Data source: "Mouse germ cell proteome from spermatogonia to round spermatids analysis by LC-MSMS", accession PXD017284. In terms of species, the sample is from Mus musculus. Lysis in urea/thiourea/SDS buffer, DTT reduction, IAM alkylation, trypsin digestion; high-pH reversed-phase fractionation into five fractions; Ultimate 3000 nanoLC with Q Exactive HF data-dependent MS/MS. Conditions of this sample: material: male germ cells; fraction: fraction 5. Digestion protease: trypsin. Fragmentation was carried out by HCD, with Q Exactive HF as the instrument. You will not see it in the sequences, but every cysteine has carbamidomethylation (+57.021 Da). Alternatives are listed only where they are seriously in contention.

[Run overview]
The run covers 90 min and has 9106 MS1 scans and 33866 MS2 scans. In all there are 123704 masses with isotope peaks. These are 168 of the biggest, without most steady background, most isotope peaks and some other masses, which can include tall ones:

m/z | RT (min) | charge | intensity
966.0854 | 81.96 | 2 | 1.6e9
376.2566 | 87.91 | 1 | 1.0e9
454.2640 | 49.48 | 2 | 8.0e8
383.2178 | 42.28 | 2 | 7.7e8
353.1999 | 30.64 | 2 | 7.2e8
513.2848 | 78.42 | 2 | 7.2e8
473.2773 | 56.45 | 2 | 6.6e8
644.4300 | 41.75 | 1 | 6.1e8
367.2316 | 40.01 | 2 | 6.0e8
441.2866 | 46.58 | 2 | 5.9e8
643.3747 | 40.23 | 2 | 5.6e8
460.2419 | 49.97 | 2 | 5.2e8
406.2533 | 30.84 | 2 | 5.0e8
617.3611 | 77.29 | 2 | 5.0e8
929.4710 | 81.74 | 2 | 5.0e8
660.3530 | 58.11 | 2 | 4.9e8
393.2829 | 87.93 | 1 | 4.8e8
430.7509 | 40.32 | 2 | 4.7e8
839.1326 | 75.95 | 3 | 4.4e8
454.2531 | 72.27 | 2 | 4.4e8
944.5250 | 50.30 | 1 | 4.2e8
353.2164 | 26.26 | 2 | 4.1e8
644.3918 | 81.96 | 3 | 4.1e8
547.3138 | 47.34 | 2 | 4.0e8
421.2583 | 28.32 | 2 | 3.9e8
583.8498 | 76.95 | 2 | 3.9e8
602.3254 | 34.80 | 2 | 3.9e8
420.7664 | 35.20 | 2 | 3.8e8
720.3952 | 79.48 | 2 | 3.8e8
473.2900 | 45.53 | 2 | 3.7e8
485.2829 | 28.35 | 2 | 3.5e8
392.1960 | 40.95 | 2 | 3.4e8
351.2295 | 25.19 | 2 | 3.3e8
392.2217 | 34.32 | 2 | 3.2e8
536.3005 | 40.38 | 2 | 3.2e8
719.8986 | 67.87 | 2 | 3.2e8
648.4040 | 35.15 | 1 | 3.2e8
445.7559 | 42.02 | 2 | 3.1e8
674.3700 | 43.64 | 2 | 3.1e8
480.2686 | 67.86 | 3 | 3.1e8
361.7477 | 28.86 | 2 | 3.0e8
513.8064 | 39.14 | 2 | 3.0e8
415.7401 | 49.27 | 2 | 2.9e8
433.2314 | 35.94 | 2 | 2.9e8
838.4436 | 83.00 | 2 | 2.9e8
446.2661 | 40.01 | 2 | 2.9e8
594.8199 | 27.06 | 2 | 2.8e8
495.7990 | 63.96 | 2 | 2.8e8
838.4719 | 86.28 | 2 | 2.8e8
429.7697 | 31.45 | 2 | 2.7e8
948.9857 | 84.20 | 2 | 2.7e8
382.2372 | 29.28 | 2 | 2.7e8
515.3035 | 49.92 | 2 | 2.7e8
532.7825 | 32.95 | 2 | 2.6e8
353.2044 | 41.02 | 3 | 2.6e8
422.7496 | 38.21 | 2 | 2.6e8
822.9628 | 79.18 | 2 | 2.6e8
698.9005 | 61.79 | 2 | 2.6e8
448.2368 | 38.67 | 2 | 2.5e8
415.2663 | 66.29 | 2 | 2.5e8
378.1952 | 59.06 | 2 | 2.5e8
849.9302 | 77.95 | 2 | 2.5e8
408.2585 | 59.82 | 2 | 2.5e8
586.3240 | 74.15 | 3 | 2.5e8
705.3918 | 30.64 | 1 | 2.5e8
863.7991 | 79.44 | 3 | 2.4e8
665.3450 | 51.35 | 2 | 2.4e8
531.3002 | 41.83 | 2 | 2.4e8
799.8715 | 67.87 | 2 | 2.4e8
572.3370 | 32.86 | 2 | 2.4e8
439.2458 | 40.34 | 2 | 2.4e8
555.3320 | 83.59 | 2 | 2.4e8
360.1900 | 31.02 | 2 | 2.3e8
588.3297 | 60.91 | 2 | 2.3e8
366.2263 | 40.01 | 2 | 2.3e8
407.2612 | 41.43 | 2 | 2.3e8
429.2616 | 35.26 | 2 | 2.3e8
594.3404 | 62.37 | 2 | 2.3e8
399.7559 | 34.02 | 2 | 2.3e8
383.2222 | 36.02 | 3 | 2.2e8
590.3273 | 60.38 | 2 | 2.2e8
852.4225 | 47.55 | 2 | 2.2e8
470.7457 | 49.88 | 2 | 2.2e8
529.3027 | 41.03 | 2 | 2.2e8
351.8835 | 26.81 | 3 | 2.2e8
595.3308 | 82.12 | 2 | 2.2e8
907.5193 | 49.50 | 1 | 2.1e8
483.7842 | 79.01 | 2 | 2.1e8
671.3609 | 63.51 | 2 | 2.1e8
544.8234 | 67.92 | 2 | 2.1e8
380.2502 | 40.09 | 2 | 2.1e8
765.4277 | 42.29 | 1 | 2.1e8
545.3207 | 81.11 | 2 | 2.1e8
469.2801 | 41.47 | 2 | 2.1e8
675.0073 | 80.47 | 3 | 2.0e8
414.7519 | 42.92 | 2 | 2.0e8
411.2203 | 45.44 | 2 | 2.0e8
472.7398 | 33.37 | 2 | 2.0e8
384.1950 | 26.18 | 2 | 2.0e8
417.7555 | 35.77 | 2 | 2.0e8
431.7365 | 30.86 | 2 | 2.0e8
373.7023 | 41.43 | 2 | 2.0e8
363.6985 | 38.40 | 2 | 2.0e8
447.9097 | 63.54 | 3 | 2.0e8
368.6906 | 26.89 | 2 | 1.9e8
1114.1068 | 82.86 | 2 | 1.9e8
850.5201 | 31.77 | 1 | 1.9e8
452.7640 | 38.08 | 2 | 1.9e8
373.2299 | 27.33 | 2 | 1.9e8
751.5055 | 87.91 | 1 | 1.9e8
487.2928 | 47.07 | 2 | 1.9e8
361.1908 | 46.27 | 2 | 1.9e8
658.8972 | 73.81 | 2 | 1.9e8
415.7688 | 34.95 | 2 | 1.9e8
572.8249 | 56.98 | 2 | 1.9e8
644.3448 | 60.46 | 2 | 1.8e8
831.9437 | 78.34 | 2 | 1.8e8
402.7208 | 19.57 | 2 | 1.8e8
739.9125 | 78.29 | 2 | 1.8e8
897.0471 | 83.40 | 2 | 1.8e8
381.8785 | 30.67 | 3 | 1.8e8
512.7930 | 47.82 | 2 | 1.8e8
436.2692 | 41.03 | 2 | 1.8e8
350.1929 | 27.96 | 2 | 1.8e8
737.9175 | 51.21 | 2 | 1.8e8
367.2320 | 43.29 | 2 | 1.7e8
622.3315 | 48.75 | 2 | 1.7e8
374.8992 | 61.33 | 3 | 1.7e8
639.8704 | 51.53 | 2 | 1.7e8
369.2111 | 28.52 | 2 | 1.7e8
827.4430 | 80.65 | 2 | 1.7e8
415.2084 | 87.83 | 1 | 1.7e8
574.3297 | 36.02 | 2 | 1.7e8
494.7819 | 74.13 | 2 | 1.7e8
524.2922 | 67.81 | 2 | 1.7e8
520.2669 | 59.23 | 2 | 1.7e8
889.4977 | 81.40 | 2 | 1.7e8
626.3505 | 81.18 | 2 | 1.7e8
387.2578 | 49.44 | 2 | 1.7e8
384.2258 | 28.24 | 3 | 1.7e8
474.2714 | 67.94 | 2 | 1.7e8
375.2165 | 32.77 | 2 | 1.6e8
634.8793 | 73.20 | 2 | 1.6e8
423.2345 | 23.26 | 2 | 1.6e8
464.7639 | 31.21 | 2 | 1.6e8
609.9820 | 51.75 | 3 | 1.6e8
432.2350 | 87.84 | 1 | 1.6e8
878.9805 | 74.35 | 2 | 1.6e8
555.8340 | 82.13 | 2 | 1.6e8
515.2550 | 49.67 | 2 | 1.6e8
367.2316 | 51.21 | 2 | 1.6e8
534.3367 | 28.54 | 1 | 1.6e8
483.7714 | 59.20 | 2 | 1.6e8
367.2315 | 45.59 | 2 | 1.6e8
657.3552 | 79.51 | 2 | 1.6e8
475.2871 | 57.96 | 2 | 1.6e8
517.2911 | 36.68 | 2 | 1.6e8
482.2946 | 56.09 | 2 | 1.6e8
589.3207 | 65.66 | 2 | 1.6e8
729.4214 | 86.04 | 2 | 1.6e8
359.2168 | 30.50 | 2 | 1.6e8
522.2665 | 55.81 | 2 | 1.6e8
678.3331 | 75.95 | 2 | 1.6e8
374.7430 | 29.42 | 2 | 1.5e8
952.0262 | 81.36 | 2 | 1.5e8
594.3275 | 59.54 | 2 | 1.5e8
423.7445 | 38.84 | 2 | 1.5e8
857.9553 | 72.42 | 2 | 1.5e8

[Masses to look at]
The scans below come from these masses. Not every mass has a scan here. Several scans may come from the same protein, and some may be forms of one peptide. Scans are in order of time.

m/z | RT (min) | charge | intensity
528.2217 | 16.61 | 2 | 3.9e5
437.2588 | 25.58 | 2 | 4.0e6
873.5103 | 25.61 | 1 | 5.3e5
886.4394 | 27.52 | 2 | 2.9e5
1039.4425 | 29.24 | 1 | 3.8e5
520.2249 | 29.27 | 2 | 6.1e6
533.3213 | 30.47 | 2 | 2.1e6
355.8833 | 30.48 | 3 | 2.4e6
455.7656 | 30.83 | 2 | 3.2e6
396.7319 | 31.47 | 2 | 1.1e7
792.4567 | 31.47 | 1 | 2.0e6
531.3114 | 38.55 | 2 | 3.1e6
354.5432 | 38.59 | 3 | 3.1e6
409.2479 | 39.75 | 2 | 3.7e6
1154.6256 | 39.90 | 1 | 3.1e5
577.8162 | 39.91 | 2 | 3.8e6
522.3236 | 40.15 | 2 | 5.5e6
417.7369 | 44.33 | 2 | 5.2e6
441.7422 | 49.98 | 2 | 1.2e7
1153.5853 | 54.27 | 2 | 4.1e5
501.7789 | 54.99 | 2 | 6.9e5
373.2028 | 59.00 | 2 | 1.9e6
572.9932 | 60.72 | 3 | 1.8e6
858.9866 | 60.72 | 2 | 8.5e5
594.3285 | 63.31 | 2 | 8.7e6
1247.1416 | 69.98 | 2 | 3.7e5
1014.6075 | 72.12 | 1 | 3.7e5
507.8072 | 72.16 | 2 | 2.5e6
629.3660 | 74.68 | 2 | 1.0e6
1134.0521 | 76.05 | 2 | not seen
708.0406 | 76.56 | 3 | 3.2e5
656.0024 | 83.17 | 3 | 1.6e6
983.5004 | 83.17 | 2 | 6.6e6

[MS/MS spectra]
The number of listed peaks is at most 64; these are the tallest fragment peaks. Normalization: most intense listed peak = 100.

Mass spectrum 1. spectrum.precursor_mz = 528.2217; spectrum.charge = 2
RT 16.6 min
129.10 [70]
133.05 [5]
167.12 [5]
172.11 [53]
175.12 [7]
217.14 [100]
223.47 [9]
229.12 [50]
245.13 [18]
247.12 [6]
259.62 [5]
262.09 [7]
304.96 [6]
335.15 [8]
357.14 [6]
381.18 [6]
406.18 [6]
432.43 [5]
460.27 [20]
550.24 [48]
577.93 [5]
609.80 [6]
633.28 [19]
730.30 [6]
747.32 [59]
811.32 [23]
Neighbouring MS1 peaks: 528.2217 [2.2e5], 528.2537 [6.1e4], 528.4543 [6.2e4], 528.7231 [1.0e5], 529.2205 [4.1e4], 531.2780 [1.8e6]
Peak annotations:
y1 175.12
y2 335.15
y3 406.18
y5 550.24
y7 811.32
b2 245.13
y6-CH4SO 633.28
y7-CH4SO 747.32
a2 217.14
Top hit: MINM[Oxidation]GSACR
Confidence: 99%

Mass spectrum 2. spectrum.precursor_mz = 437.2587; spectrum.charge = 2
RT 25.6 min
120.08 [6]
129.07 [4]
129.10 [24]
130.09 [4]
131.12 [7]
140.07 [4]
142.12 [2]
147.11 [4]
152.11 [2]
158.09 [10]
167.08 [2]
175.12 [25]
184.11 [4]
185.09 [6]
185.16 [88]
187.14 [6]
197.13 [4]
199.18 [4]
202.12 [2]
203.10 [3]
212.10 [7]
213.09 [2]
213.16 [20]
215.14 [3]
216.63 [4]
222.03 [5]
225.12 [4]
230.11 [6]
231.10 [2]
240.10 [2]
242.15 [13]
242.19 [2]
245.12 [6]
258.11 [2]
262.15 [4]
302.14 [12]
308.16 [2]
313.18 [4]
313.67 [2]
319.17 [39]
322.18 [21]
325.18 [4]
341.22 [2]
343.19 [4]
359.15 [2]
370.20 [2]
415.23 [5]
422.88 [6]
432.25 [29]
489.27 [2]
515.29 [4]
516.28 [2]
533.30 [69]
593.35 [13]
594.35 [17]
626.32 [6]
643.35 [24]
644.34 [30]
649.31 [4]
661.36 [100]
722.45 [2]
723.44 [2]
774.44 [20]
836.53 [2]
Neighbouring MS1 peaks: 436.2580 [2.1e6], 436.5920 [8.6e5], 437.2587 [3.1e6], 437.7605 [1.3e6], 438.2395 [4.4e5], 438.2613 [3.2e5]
Peak annotations:
y1 175.12
y2 262.15
y3 319.17
y4 432.25
y4++ 216.63
y5 533.30
y6 661.36
y7 774.44
b2 213.16
b3 341.22
y1-NH3 158.09
y2-NH3 245.12
y3-NH3 302.14
y4-NH3 415.23
y5-H2O 515.29
y5-NH3 516.28
y6-H2O 643.35
y6-NH3 644.34
y6-H2O++ 322.18
b6-H2O 594.35
a2 185.16
internal TL-CO 187.14
internal TL-H2O 197.13
internal QT-CO 202.12
internal QT-H2O 212.10
internal TL 215.14
internal QT 230.11
internal LQ 242.15
internal LQT-H2O 325.18
internal LQT 343.19
Top hit: VLQTLGSR
Confidence: 99%

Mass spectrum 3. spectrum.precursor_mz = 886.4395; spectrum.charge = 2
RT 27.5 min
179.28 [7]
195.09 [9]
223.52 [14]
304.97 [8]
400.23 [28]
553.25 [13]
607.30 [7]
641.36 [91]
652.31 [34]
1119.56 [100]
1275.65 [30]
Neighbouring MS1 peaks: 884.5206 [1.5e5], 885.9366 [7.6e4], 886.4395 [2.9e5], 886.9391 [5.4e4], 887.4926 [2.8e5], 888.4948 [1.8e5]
Peak annotations:
y3 400.23
y10 1119.56
y12 1275.65
b5 553.25
b6 652.31
y5-NH3 607.30
internal HG 195.09
Top hit: WATHGVPNAVNSHPQR as its M+1 isotope
Confidence: 90%

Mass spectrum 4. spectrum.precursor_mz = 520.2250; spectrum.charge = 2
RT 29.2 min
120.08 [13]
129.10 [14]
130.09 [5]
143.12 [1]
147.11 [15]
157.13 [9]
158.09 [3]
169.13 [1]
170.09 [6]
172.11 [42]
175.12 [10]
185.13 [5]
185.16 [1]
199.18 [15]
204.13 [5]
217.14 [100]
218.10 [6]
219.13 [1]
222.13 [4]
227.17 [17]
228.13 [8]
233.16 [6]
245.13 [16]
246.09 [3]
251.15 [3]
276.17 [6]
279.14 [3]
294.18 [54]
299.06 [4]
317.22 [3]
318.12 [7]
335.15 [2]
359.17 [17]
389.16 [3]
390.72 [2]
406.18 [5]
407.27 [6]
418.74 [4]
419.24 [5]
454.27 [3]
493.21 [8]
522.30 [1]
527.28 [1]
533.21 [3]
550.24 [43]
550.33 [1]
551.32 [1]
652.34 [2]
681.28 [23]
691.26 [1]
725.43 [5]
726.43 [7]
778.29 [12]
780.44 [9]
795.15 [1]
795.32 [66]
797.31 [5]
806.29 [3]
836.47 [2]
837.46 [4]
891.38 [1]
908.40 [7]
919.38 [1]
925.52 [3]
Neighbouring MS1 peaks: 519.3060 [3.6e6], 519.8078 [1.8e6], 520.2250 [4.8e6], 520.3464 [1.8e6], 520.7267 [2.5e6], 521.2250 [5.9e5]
Against scan 1, the neutral mass is about 15.99 Da lighter. Shared peaks include that scan's b2, y1, y2, y3 and y5. Moved by the same mass: scan 1's y7 to 795.32.
Peak annotations:
y1 175.12
y2 335.15
y3 406.18
y4 493.21
y5 550.24
y6 681.28
y7 795.32
y8 908.40
b2 245.13
b3 359.17
y1-NH3 158.09
y2-NH3 318.12
y3-NH3 389.16
y5-NH3 533.21
y7-NH3 778.29
y8-NH3 891.38
a2 217.14
internal NM-CO 218.10
internal IN 228.13
internal NM 246.09
Top hit: MINMGSACR
Confidence: 99%

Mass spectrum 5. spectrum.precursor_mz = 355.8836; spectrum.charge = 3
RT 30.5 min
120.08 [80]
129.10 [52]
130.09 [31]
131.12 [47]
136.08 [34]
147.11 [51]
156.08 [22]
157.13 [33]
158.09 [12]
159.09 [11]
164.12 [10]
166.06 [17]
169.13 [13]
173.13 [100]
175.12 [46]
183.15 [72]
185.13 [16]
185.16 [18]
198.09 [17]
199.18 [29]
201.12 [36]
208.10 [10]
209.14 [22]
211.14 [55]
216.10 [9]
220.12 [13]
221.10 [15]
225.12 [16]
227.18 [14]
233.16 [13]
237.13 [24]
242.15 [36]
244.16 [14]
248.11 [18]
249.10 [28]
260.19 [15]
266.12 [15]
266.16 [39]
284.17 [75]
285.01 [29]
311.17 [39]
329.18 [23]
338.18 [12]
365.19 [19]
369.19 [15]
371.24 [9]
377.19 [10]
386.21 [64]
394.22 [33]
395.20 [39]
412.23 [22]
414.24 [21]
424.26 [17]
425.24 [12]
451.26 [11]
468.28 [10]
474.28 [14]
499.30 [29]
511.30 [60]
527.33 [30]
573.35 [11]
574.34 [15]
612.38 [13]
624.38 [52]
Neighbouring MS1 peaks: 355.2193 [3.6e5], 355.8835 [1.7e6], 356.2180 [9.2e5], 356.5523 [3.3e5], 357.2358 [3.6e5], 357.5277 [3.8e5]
Peak annotations:
y1 147.11
y2 284.17
y3 412.23
y4 511.30
y5 624.38
b2 242.15
b3 329.18
y1-H2O 129.10
y1-NH3 130.09
y2-H2O 266.16
y3-H2O 394.22
y3-NH3 395.20
b2-NH3 225.12
b3-H2O 311.17
b4-H2O 424.26
b4-NH3 425.24
b8-H2O++ 451.26
internal VQH 365.19
Top hit: LQSLLVQHK
Confidence: 99%

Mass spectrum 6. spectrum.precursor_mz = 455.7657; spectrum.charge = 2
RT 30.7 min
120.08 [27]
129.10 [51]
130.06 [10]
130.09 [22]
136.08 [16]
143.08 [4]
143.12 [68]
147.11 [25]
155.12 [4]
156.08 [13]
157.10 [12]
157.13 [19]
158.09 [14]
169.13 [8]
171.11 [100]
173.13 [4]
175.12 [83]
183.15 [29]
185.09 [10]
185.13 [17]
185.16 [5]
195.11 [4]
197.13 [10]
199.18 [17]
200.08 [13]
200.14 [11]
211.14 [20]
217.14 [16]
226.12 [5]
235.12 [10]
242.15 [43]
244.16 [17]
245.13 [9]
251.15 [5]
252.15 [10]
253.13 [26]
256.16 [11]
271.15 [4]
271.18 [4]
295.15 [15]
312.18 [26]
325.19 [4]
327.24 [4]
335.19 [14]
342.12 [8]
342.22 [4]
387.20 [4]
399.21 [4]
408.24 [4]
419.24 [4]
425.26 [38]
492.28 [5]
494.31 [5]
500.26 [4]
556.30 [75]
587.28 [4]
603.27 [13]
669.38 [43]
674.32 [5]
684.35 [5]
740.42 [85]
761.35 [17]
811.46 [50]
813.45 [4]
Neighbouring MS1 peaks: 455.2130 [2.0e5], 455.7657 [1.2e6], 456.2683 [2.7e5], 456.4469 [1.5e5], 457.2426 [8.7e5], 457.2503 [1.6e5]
Peak annotations:
y1 175.12
y2 312.18
y3 425.26
y4 556.30
y5 669.38
y5++ 335.19
y6 740.42
y7 811.46
b2 171.11
b3 242.15
y1-NH3 158.09
y2-NH3 295.15
y3-NH3 408.24
a2 143.12
internal AA 143.08
internal AL-CO 157.13
internal AL 185.13
internal LM-CO 217.14
internal LM 245.13
internal IH 251.15
internal AAL 256.16
internal AALM 387.20
Top hit: VAALMIHR
Confidence: 99%

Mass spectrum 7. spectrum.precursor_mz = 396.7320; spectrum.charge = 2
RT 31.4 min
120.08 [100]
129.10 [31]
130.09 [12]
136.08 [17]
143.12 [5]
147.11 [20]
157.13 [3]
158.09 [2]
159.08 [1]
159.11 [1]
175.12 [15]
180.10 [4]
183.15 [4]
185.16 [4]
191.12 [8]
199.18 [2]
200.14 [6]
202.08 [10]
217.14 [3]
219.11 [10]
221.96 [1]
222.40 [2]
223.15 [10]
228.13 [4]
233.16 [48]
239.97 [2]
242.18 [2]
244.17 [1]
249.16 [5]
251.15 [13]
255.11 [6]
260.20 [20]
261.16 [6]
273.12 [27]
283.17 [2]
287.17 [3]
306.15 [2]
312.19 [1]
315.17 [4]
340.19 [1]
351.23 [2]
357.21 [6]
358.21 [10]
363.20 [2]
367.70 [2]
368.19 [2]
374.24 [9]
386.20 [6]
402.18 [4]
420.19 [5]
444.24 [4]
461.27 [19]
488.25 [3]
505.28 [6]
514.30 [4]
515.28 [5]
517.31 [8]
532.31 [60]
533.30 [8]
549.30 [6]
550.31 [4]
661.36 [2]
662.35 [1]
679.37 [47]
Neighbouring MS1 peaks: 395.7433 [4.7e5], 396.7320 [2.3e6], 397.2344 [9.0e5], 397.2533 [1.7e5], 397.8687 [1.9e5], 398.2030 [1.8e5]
Peak annotations:
y1 147.11
y2 260.20
y3 374.24
y4 461.27
y5 532.31
y6 679.37
y6++ 340.19
b2 261.16
y1-H2O 129.10
y1-NH3 130.09
y2-H2O 242.18
y3-NH3 357.21
y4-NH3 444.24
y5-H2O 514.30
y5-NH3 515.28
y6-H2O 661.36
y6-NH3 662.35
a2 233.16
internal AS 159.08
internal FA-CO 191.12
internal NL-CO 200.14
internal SN 202.08
internal FA 219.11
internal NL 228.13
internal ASN-H2O 255.11
internal ASN 273.12
internal FAS 306.15
internal SNL 315.17
internal ASNL 386.20
internal FASN 420.19
immonium F 120.08
Top hit: IFASNLK
Confidence: 99%

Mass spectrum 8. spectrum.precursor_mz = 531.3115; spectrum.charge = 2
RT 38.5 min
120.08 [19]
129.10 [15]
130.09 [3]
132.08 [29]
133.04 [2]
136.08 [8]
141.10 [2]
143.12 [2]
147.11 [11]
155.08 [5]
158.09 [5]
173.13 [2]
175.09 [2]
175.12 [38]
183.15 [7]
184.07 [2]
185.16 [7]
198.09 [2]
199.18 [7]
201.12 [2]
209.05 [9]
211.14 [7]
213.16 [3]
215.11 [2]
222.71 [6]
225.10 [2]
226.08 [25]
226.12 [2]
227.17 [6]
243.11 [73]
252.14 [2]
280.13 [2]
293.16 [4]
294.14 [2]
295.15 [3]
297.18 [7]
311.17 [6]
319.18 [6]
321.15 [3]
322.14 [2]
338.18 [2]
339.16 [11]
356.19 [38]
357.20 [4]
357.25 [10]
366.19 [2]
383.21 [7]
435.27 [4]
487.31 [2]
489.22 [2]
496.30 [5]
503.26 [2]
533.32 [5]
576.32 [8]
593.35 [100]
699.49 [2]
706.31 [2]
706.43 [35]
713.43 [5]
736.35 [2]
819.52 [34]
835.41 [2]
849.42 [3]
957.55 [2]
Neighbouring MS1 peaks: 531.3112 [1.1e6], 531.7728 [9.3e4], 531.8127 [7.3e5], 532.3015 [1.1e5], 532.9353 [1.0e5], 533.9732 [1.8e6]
Peak annotations:
y1 175.12
y3 383.21
y4 496.30
y5 593.35
y5++ 297.18
y6 706.43
y7 819.52
b2 243.11
b3 356.19
y1-NH3 158.09
y2-NH3 295.15
y3-NH3 366.19
y5-NH3 576.32
b2-H2O 225.10
b2-NH3 226.08
b3-H2O 338.18
b3-NH3 339.16
a2 215.11
internal LP-CO 183.15
internal LL-CO 199.18
internal LP 211.14
internal LL 227.17
Top hit: NQLLPLAHR
Confidence: 99%

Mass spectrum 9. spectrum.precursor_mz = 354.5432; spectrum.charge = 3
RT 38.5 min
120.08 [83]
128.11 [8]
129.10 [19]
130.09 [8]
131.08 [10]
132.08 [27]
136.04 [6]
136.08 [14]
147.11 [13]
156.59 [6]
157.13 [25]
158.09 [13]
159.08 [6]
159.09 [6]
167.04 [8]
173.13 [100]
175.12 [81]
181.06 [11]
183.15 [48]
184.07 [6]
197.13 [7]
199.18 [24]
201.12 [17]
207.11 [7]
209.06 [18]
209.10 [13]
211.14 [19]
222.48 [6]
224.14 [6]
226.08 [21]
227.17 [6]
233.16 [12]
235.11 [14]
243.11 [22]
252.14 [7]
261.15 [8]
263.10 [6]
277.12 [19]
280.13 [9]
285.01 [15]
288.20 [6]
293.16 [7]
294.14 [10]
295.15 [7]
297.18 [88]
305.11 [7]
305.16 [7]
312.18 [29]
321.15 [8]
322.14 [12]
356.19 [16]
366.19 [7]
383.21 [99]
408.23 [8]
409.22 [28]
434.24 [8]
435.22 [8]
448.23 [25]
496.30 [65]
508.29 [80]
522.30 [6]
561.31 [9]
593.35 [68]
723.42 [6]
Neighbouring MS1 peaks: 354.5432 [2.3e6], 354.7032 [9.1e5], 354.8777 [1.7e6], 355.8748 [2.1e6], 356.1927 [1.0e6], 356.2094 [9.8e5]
The same neutral mass as scan 8, in a different charge state and at about the same time. Recurring here: scan 8's b2, b3, y1, y3, y4, y5 and y5++.
Peak annotations:
y1 175.12
y2 312.18
y2++ 156.59
y3 383.21
y4 496.30
y5 593.35
y5++ 297.18
b2 243.11
b3 356.19
y1-NH3 158.09
y2-NH3 295.15
y3-NH3 366.19
b2-NH3 226.08
Top hit: NQLLPLAHR
Confidence: 99%

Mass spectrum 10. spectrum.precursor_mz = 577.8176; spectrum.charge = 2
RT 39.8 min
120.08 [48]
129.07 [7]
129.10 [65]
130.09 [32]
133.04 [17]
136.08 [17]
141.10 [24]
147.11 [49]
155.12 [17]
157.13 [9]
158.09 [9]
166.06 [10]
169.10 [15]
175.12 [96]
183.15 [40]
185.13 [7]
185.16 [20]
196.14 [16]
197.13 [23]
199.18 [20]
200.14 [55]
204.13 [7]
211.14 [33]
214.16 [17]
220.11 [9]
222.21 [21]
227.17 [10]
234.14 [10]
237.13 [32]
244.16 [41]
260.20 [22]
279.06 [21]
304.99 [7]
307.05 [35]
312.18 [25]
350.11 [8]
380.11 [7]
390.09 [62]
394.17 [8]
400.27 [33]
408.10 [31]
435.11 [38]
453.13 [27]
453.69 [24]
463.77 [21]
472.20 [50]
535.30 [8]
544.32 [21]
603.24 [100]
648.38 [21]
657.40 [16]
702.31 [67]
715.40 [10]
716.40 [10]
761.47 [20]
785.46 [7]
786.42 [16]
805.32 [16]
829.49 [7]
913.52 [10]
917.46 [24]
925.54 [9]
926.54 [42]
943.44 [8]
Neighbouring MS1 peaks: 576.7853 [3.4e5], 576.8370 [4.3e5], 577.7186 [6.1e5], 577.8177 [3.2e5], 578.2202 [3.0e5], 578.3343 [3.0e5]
Peak annotations:
y1 147.11
y2 234.14
y3 394.17
b5 535.30
b6 648.38
b7 761.47
y1-H2O 129.10
y1-NH3 130.09
y6-NH3 716.40
immonium C(cam) 133.04
Top hit: [Gln->pyro-Glu]-QGRPIILCSK
Confidence: 90%

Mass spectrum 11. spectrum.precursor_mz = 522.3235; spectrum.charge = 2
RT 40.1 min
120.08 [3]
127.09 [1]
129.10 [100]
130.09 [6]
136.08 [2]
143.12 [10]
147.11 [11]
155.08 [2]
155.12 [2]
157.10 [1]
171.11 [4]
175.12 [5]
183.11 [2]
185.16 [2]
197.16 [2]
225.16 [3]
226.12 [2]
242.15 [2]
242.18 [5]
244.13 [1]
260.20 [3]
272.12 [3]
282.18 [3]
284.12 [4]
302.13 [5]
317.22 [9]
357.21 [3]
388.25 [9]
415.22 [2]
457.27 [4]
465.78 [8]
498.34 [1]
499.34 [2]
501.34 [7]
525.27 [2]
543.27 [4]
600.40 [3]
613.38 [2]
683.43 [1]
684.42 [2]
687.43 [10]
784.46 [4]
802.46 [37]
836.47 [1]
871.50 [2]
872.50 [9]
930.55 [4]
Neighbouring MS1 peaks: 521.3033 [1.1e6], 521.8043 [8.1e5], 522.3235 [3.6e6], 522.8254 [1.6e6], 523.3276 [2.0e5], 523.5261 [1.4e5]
Peak annotations:
y1 147.11
y2 260.20
y3 317.22
y4 388.25
y5 501.34
y6 600.40
y7 687.43
y8 802.46
y9 930.55
y9++ 465.78
b2 242.18
b3 357.21
b8 784.46
y1-H2O 129.10
y1-NH3 130.09
y9-NH3++ 457.27
b2-NH3 225.16
internal GL-CO 143.12
internal GL 171.11
internal LAG 242.15
internal KD 244.13
internal DSV-H2O 284.12
internal DSV 302.13
internal DSVL 415.22
Top hit: LKDSVLAGLK
Confidence: 99%

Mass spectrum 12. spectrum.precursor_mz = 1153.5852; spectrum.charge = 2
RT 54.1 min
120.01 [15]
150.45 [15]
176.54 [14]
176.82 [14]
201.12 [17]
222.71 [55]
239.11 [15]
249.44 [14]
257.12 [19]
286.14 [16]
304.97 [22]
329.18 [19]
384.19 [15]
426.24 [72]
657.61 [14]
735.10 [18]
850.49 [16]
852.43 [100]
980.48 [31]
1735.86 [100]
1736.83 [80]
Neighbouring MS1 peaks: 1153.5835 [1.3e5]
Peak annotations:
y4 426.24
y9 852.43
y10 980.48
y17 1735.86
b2 201.12
b3 329.18
internal QQ 257.12
internal PSQA 384.19
Top hit: SLQQLPSQACLVQPSGGQPPGR as its M+1 isotope
Confidence: 90%

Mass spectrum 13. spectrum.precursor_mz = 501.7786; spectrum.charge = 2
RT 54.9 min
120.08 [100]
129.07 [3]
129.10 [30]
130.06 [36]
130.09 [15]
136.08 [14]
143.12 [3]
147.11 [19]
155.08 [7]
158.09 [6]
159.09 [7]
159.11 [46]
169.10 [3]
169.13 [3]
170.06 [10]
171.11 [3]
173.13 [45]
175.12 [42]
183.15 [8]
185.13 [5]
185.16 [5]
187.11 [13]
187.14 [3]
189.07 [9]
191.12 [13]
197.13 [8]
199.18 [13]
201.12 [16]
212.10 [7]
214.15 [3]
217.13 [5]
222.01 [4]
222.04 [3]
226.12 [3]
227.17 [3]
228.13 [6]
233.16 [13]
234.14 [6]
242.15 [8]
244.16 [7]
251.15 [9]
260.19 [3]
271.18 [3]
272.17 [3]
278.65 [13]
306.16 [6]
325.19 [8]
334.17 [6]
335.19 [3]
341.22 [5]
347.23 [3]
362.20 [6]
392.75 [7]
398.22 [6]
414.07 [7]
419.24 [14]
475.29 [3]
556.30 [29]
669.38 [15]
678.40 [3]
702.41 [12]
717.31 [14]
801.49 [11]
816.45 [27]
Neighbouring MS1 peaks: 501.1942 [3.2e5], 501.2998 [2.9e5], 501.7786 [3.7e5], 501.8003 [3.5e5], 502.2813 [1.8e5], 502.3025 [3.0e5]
Peak annotations:
y1 175.12
y2 306.16
y3 419.24
y4 556.30
y4++ 278.65
y5 669.38
y5++ 335.19
y6 816.45
b2 187.11
b3 334.17
y1-NH3 158.09
b2-H2O 169.10
a2 159.11
internal LH 251.15
internal FLH 398.22
immonium F 120.08
Top hit: SVFLHLMR
Confidence: 99%

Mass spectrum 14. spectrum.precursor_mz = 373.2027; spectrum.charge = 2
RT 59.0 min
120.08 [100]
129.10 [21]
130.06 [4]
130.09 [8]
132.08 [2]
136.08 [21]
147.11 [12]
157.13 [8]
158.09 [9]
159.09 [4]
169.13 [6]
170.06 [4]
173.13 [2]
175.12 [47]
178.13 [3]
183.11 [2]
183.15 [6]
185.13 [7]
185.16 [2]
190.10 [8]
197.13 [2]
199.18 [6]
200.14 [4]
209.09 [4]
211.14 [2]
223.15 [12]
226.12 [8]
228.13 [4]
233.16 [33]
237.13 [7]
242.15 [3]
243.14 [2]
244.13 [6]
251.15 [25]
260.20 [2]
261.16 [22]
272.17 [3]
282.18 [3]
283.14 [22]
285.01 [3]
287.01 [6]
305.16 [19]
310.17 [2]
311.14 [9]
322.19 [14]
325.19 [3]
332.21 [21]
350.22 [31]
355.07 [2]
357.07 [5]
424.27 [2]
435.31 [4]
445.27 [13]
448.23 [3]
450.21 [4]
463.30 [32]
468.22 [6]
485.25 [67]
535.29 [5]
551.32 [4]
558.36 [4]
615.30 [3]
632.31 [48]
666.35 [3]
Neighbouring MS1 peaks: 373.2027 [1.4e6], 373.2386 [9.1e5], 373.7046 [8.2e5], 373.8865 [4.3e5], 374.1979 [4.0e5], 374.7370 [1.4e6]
Peak annotations: no ion series assigned
Top hit: no peptide assigned

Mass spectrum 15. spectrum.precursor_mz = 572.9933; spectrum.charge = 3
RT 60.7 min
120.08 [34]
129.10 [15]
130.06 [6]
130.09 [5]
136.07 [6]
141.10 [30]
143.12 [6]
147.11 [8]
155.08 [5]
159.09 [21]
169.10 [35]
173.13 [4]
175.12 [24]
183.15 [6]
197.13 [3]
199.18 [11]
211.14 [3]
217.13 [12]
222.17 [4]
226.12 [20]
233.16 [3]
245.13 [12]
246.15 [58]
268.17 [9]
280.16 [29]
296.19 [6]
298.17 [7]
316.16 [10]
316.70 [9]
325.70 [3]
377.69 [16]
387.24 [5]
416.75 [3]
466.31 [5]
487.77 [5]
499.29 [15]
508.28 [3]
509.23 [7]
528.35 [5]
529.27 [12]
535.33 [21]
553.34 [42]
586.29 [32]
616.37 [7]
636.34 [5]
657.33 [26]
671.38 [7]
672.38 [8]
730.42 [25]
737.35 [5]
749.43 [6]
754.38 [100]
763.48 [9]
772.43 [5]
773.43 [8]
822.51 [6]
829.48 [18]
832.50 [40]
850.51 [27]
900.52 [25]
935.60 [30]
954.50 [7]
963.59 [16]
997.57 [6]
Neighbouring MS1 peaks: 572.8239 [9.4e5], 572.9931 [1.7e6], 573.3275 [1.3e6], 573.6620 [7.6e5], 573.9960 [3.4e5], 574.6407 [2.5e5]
Peak annotations:
y1 175.12
y2 246.15
y5 529.27
y6 586.29
y7 657.33
y8 754.38
y8++ 377.69
y10 954.50
b4 466.31
b5 553.34
b6++ 325.70
b7 763.48
b8 850.51
b9 963.59
y8-NH3 737.35
y16-NH3++ 772.43
b2-NH3++ 120.08
b5-H2O 535.33
b6-H2O++ 316.70
b8-H2O 832.50
b8-H2O++ 416.75
a8 822.51
a9 935.60
internal PA-CO 141.10
internal GP 155.08
internal PA 169.10
internal PL-CO 183.15
internal VP 197.13
internal PL 211.14
internal PAG 226.12
internal PLS-H2O 280.16
internal PLS 298.17
internal PAGPAD 509.23
Top hit: RVPLSPLSLPAGPADAR
Confidence: 99%

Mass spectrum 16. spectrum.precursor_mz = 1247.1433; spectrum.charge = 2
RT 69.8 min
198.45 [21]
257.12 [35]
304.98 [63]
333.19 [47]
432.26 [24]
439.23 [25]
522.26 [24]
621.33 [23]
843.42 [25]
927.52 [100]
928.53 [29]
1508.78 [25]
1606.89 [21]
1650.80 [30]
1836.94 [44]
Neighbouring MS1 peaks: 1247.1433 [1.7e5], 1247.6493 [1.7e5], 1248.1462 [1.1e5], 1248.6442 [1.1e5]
Peak annotations:
y2 333.19
y3 432.26
y8 927.52
y15 1508.78
y18 1836.94
b3 257.12
b5-H2O 439.23
Top hit: AGQTVTVWAAGAGATHSPPSTLVWK
Confidence: 90%

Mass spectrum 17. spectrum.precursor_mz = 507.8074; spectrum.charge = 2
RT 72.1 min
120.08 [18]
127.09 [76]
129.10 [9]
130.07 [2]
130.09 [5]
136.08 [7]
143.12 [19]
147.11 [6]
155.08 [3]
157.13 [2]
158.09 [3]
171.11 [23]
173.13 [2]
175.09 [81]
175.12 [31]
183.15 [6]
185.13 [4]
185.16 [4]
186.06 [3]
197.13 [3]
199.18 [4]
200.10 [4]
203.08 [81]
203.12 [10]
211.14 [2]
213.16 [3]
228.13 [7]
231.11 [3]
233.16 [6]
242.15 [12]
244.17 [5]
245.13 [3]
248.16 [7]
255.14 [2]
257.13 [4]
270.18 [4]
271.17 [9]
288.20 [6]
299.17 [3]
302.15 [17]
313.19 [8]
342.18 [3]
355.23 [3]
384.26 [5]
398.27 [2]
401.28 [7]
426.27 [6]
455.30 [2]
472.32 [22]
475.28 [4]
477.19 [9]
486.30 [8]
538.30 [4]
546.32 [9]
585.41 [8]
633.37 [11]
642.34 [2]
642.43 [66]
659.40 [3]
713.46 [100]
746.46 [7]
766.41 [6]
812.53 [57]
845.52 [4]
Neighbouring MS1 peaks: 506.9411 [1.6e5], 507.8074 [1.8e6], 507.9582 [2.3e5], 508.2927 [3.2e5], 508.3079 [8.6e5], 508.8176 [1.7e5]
Peak annotations:
y1 175.12
y2 288.20
y3 401.28
y4 472.32
y5 585.41
y6 642.43
y7 713.46
y8 812.53
b2 203.08
b3 302.15
y1-NH3 158.09
y2-NH3 271.17
y3-NH3 384.26
y4-NH3 455.30
a2 175.09
internal VA-CO 143.12
internal LA-CO 157.13
internal VA 171.11
internal LA 185.13
internal VAG 228.13
internal MV 231.11
internal AGL 242.15
internal AGLA 313.19
internal GLAL 355.23
Top hit: AMVAGLALLR
Confidence: 99%

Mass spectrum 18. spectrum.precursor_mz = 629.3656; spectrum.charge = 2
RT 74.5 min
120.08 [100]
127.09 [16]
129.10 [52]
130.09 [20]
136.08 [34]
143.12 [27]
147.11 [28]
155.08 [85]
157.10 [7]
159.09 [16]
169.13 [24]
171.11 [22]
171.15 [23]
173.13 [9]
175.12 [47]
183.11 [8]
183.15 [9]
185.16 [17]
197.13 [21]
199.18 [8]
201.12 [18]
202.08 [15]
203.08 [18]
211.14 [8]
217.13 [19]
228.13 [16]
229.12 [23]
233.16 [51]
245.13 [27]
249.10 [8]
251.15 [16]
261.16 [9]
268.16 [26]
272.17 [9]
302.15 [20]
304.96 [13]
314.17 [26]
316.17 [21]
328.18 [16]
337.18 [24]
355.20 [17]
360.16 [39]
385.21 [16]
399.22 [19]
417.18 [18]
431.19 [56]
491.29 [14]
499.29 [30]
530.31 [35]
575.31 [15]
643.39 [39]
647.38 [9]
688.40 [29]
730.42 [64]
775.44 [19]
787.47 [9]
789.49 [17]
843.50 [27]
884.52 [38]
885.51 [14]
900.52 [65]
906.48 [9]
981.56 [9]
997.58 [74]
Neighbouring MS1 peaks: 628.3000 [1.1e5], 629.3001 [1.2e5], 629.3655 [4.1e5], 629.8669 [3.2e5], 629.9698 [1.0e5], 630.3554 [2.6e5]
Peak annotations:
y1 175.12
y4 530.31
y5 643.39
y6 730.42
y7 843.50
y8 900.52
y9 997.58
y9++ 499.29
b2 261.16
a2 233.16
internal PGL 268.16
internal FPG 302.15
internal PGLS 355.20
immonium F 120.08
Top hit: LFPGLSINIQR
Confidence: 99%

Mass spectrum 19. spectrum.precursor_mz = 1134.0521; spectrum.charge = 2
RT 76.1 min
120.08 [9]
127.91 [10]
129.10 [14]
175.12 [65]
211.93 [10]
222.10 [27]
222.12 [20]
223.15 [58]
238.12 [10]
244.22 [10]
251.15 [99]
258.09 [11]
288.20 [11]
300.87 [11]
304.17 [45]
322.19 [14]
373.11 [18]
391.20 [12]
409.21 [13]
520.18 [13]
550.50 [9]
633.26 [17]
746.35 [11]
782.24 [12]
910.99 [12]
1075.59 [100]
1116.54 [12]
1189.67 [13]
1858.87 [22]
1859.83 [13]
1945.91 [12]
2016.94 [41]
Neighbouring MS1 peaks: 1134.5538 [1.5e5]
Peak annotations:
y1 175.12
y2 322.19
y16 2016.94
b2 251.15
b4 409.21
b15 1858.87
b16 1945.91
y2-H2O 304.17
b4-H2O 391.20
a2 223.15
immonium F 120.08
Top hit: IHTGEKPYECNLCKKSFR
Confidence: 90%

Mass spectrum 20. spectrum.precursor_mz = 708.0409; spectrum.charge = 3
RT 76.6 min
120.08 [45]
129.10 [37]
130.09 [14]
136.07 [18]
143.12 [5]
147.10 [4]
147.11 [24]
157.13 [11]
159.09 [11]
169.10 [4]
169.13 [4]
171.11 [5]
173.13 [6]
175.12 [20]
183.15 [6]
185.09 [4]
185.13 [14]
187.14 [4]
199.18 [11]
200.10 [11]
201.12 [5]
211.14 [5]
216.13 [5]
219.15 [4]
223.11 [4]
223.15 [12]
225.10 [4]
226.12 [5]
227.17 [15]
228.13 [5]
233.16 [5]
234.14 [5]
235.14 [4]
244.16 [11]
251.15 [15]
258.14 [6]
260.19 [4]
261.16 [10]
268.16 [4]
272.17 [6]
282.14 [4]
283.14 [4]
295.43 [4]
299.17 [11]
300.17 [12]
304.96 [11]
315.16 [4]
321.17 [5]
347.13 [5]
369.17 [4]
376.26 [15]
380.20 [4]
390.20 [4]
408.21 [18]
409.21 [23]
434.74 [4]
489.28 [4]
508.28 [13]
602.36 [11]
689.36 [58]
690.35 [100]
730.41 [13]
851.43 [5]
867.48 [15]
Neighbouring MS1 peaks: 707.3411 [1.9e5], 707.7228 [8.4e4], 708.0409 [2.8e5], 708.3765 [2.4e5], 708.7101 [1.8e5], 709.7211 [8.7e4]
Peak annotations:
y1 175.12
y3 390.20
y4 489.28
y5 602.36
y6 730.41
y7 867.48
y14++ 851.43
b2 185.13
b5 508.28
a2 157.13
internal VQS 315.16
internal SMQ 347.13
immonium F 120.08
Top hit: ALVHSMQIDFIHQLVQSR
Confidence: 99%

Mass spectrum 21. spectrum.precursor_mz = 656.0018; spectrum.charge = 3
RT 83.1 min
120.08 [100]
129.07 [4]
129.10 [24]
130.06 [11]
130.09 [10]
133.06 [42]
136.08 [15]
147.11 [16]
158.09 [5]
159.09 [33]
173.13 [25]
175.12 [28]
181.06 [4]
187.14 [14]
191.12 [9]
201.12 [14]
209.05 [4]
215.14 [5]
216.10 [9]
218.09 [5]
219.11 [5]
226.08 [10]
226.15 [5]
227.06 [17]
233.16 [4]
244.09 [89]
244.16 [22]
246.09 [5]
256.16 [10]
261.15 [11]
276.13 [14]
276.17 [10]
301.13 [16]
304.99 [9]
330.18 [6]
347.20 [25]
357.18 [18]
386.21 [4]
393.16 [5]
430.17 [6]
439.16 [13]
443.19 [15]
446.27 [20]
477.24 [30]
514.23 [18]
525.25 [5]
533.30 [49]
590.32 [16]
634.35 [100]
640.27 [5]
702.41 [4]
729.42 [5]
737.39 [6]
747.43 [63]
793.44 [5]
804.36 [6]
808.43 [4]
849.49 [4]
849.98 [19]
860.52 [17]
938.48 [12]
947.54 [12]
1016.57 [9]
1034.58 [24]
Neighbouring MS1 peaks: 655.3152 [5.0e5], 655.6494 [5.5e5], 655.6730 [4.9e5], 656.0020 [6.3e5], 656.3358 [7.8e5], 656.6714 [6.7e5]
Peak annotations:
y1 175.12
y2 276.17
y3 347.20
y4 446.27
y5 533.30
y6 634.35
y7 747.43
y8 860.52
y9 947.54
y10 1034.58
b2 244.09
b3 357.18
b7 804.36
y1-NH3 158.09
y3-NH3 330.18
y7-H2O 729.42
y10-H2O 1016.57
b2-H2O 226.08
b2-NH3 227.06
b6-NH3 640.27
a2 216.10
internal SL-CO 173.13
internal LT-CO 187.14
internal SL 201.12
internal LT 215.14
internal FQ 276.13
internal GGW 301.13
immonium F 120.08
immonium W 159.09
Top hit: DQLGGWFQSSLLTSVATR
Confidence: 99%

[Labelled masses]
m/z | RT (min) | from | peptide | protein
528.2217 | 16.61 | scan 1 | MINM[Oxidation]GSACR | Kif2c
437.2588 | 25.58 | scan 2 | VLQTLGSR | Tti1
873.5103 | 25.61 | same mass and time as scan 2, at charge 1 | VLQTLGSR | Tti1
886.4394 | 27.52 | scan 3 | WATHGVPNAVNSHPQR as its M+1 isotope | Gfpt2
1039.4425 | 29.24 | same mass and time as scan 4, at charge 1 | MINMGSACR | Kif2c
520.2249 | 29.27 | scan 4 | MINMGSACR | Kif2c
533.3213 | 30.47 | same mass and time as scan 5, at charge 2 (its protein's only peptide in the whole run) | LQSLLVQHK | Syne3 (rests on one peptide)
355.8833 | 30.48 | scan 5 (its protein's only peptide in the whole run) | LQSLLVQHK | Syne3 (rests on one peptide)
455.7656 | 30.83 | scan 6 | VAALMIHR | Tti1
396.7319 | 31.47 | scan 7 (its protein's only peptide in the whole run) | IFASNLK | Bysl (rests on one peptide)
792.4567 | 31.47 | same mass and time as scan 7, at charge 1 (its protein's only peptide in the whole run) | IFASNLK | Bysl (rests on one peptide)
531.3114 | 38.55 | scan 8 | NQLLPLAHR | Tti1
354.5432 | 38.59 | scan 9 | NQLLPLAHR | Tti1
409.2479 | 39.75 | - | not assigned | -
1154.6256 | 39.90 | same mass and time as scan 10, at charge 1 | [Gln->pyro-Glu]-QGRPIILCSK | Gfpt2
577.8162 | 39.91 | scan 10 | [Gln->pyro-Glu]-QGRPIILCSK | Gfpt2
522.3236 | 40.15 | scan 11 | LKDSVLAGLK | Mettl13
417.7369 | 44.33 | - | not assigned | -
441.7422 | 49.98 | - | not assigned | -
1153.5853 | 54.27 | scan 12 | SLQQLPSQACLVQPSGGQPPGR as its M+1 isotope | Crtc2
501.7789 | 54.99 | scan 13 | SVFLHLMR | Tti1
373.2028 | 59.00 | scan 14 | not assigned | -
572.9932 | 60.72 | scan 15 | RVPLSPLSLPAGPADAR | Crtc2
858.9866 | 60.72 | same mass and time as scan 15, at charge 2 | RVPLSPLSLPAGPADAR | Crtc2
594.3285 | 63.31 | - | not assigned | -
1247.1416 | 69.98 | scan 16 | AGQTVTVWAAGAGATHSPPSTLVWK | Lmnb2
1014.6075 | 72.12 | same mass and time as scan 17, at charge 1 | AMVAGLALLR | Mettl13
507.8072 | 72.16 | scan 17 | AMVAGLALLR | Mettl13
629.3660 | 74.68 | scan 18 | LFPGLSINIQR | Kif2c
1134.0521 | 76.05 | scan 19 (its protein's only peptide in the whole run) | IHTGEKPYECNLCKKSFR | Zfp334 (rests on one peptide)
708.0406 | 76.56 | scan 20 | ALVHSMQIDFIHQLVQSR | Med14
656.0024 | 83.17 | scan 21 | DQLGGWFQSSLLTSVATR | Iars2
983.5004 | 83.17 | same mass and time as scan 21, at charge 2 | DQLGGWFQSSLLTSVATR | Iars2

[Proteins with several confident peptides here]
- Scans 1, 4 and 18: 2 peptides of Kinesin-like protein KIF2C (Kif2c, Q922S8). These scans cover residues 8-18 and 444-452 of its 721 residues.
- Scans 2, 6, 8, 9 and 13: 4 peptides of TELO2-interacting protein 1 homolog (Tti1, Q91V83). These scans cover residues 268-275, 896-904, 927-934 and 1024-1031 of its 1085 residues.
- Scans 3 and 10: 2 peptides of Glutamine--fructose-6-phosphate aminotransferase [isomerizing] 2 (Gfpt2, Q9Z2Z9). These scans cover residues 93-108 and 614-623 of its 682 residues.
- Scans 11 and 17: 2 peptides of eEF1A lysine and N-terminal methyltransferase (Mettl13, Q91YR5). These scans cover residues 477-486 and 621-630 of its 698 residues.
- Scans 12 and 15: 2 peptides of CREB-regulated transcription coactivator 2 (Crtc2, Q3U182). These scans cover residues 430-446 and 505-526 of its 692 residues.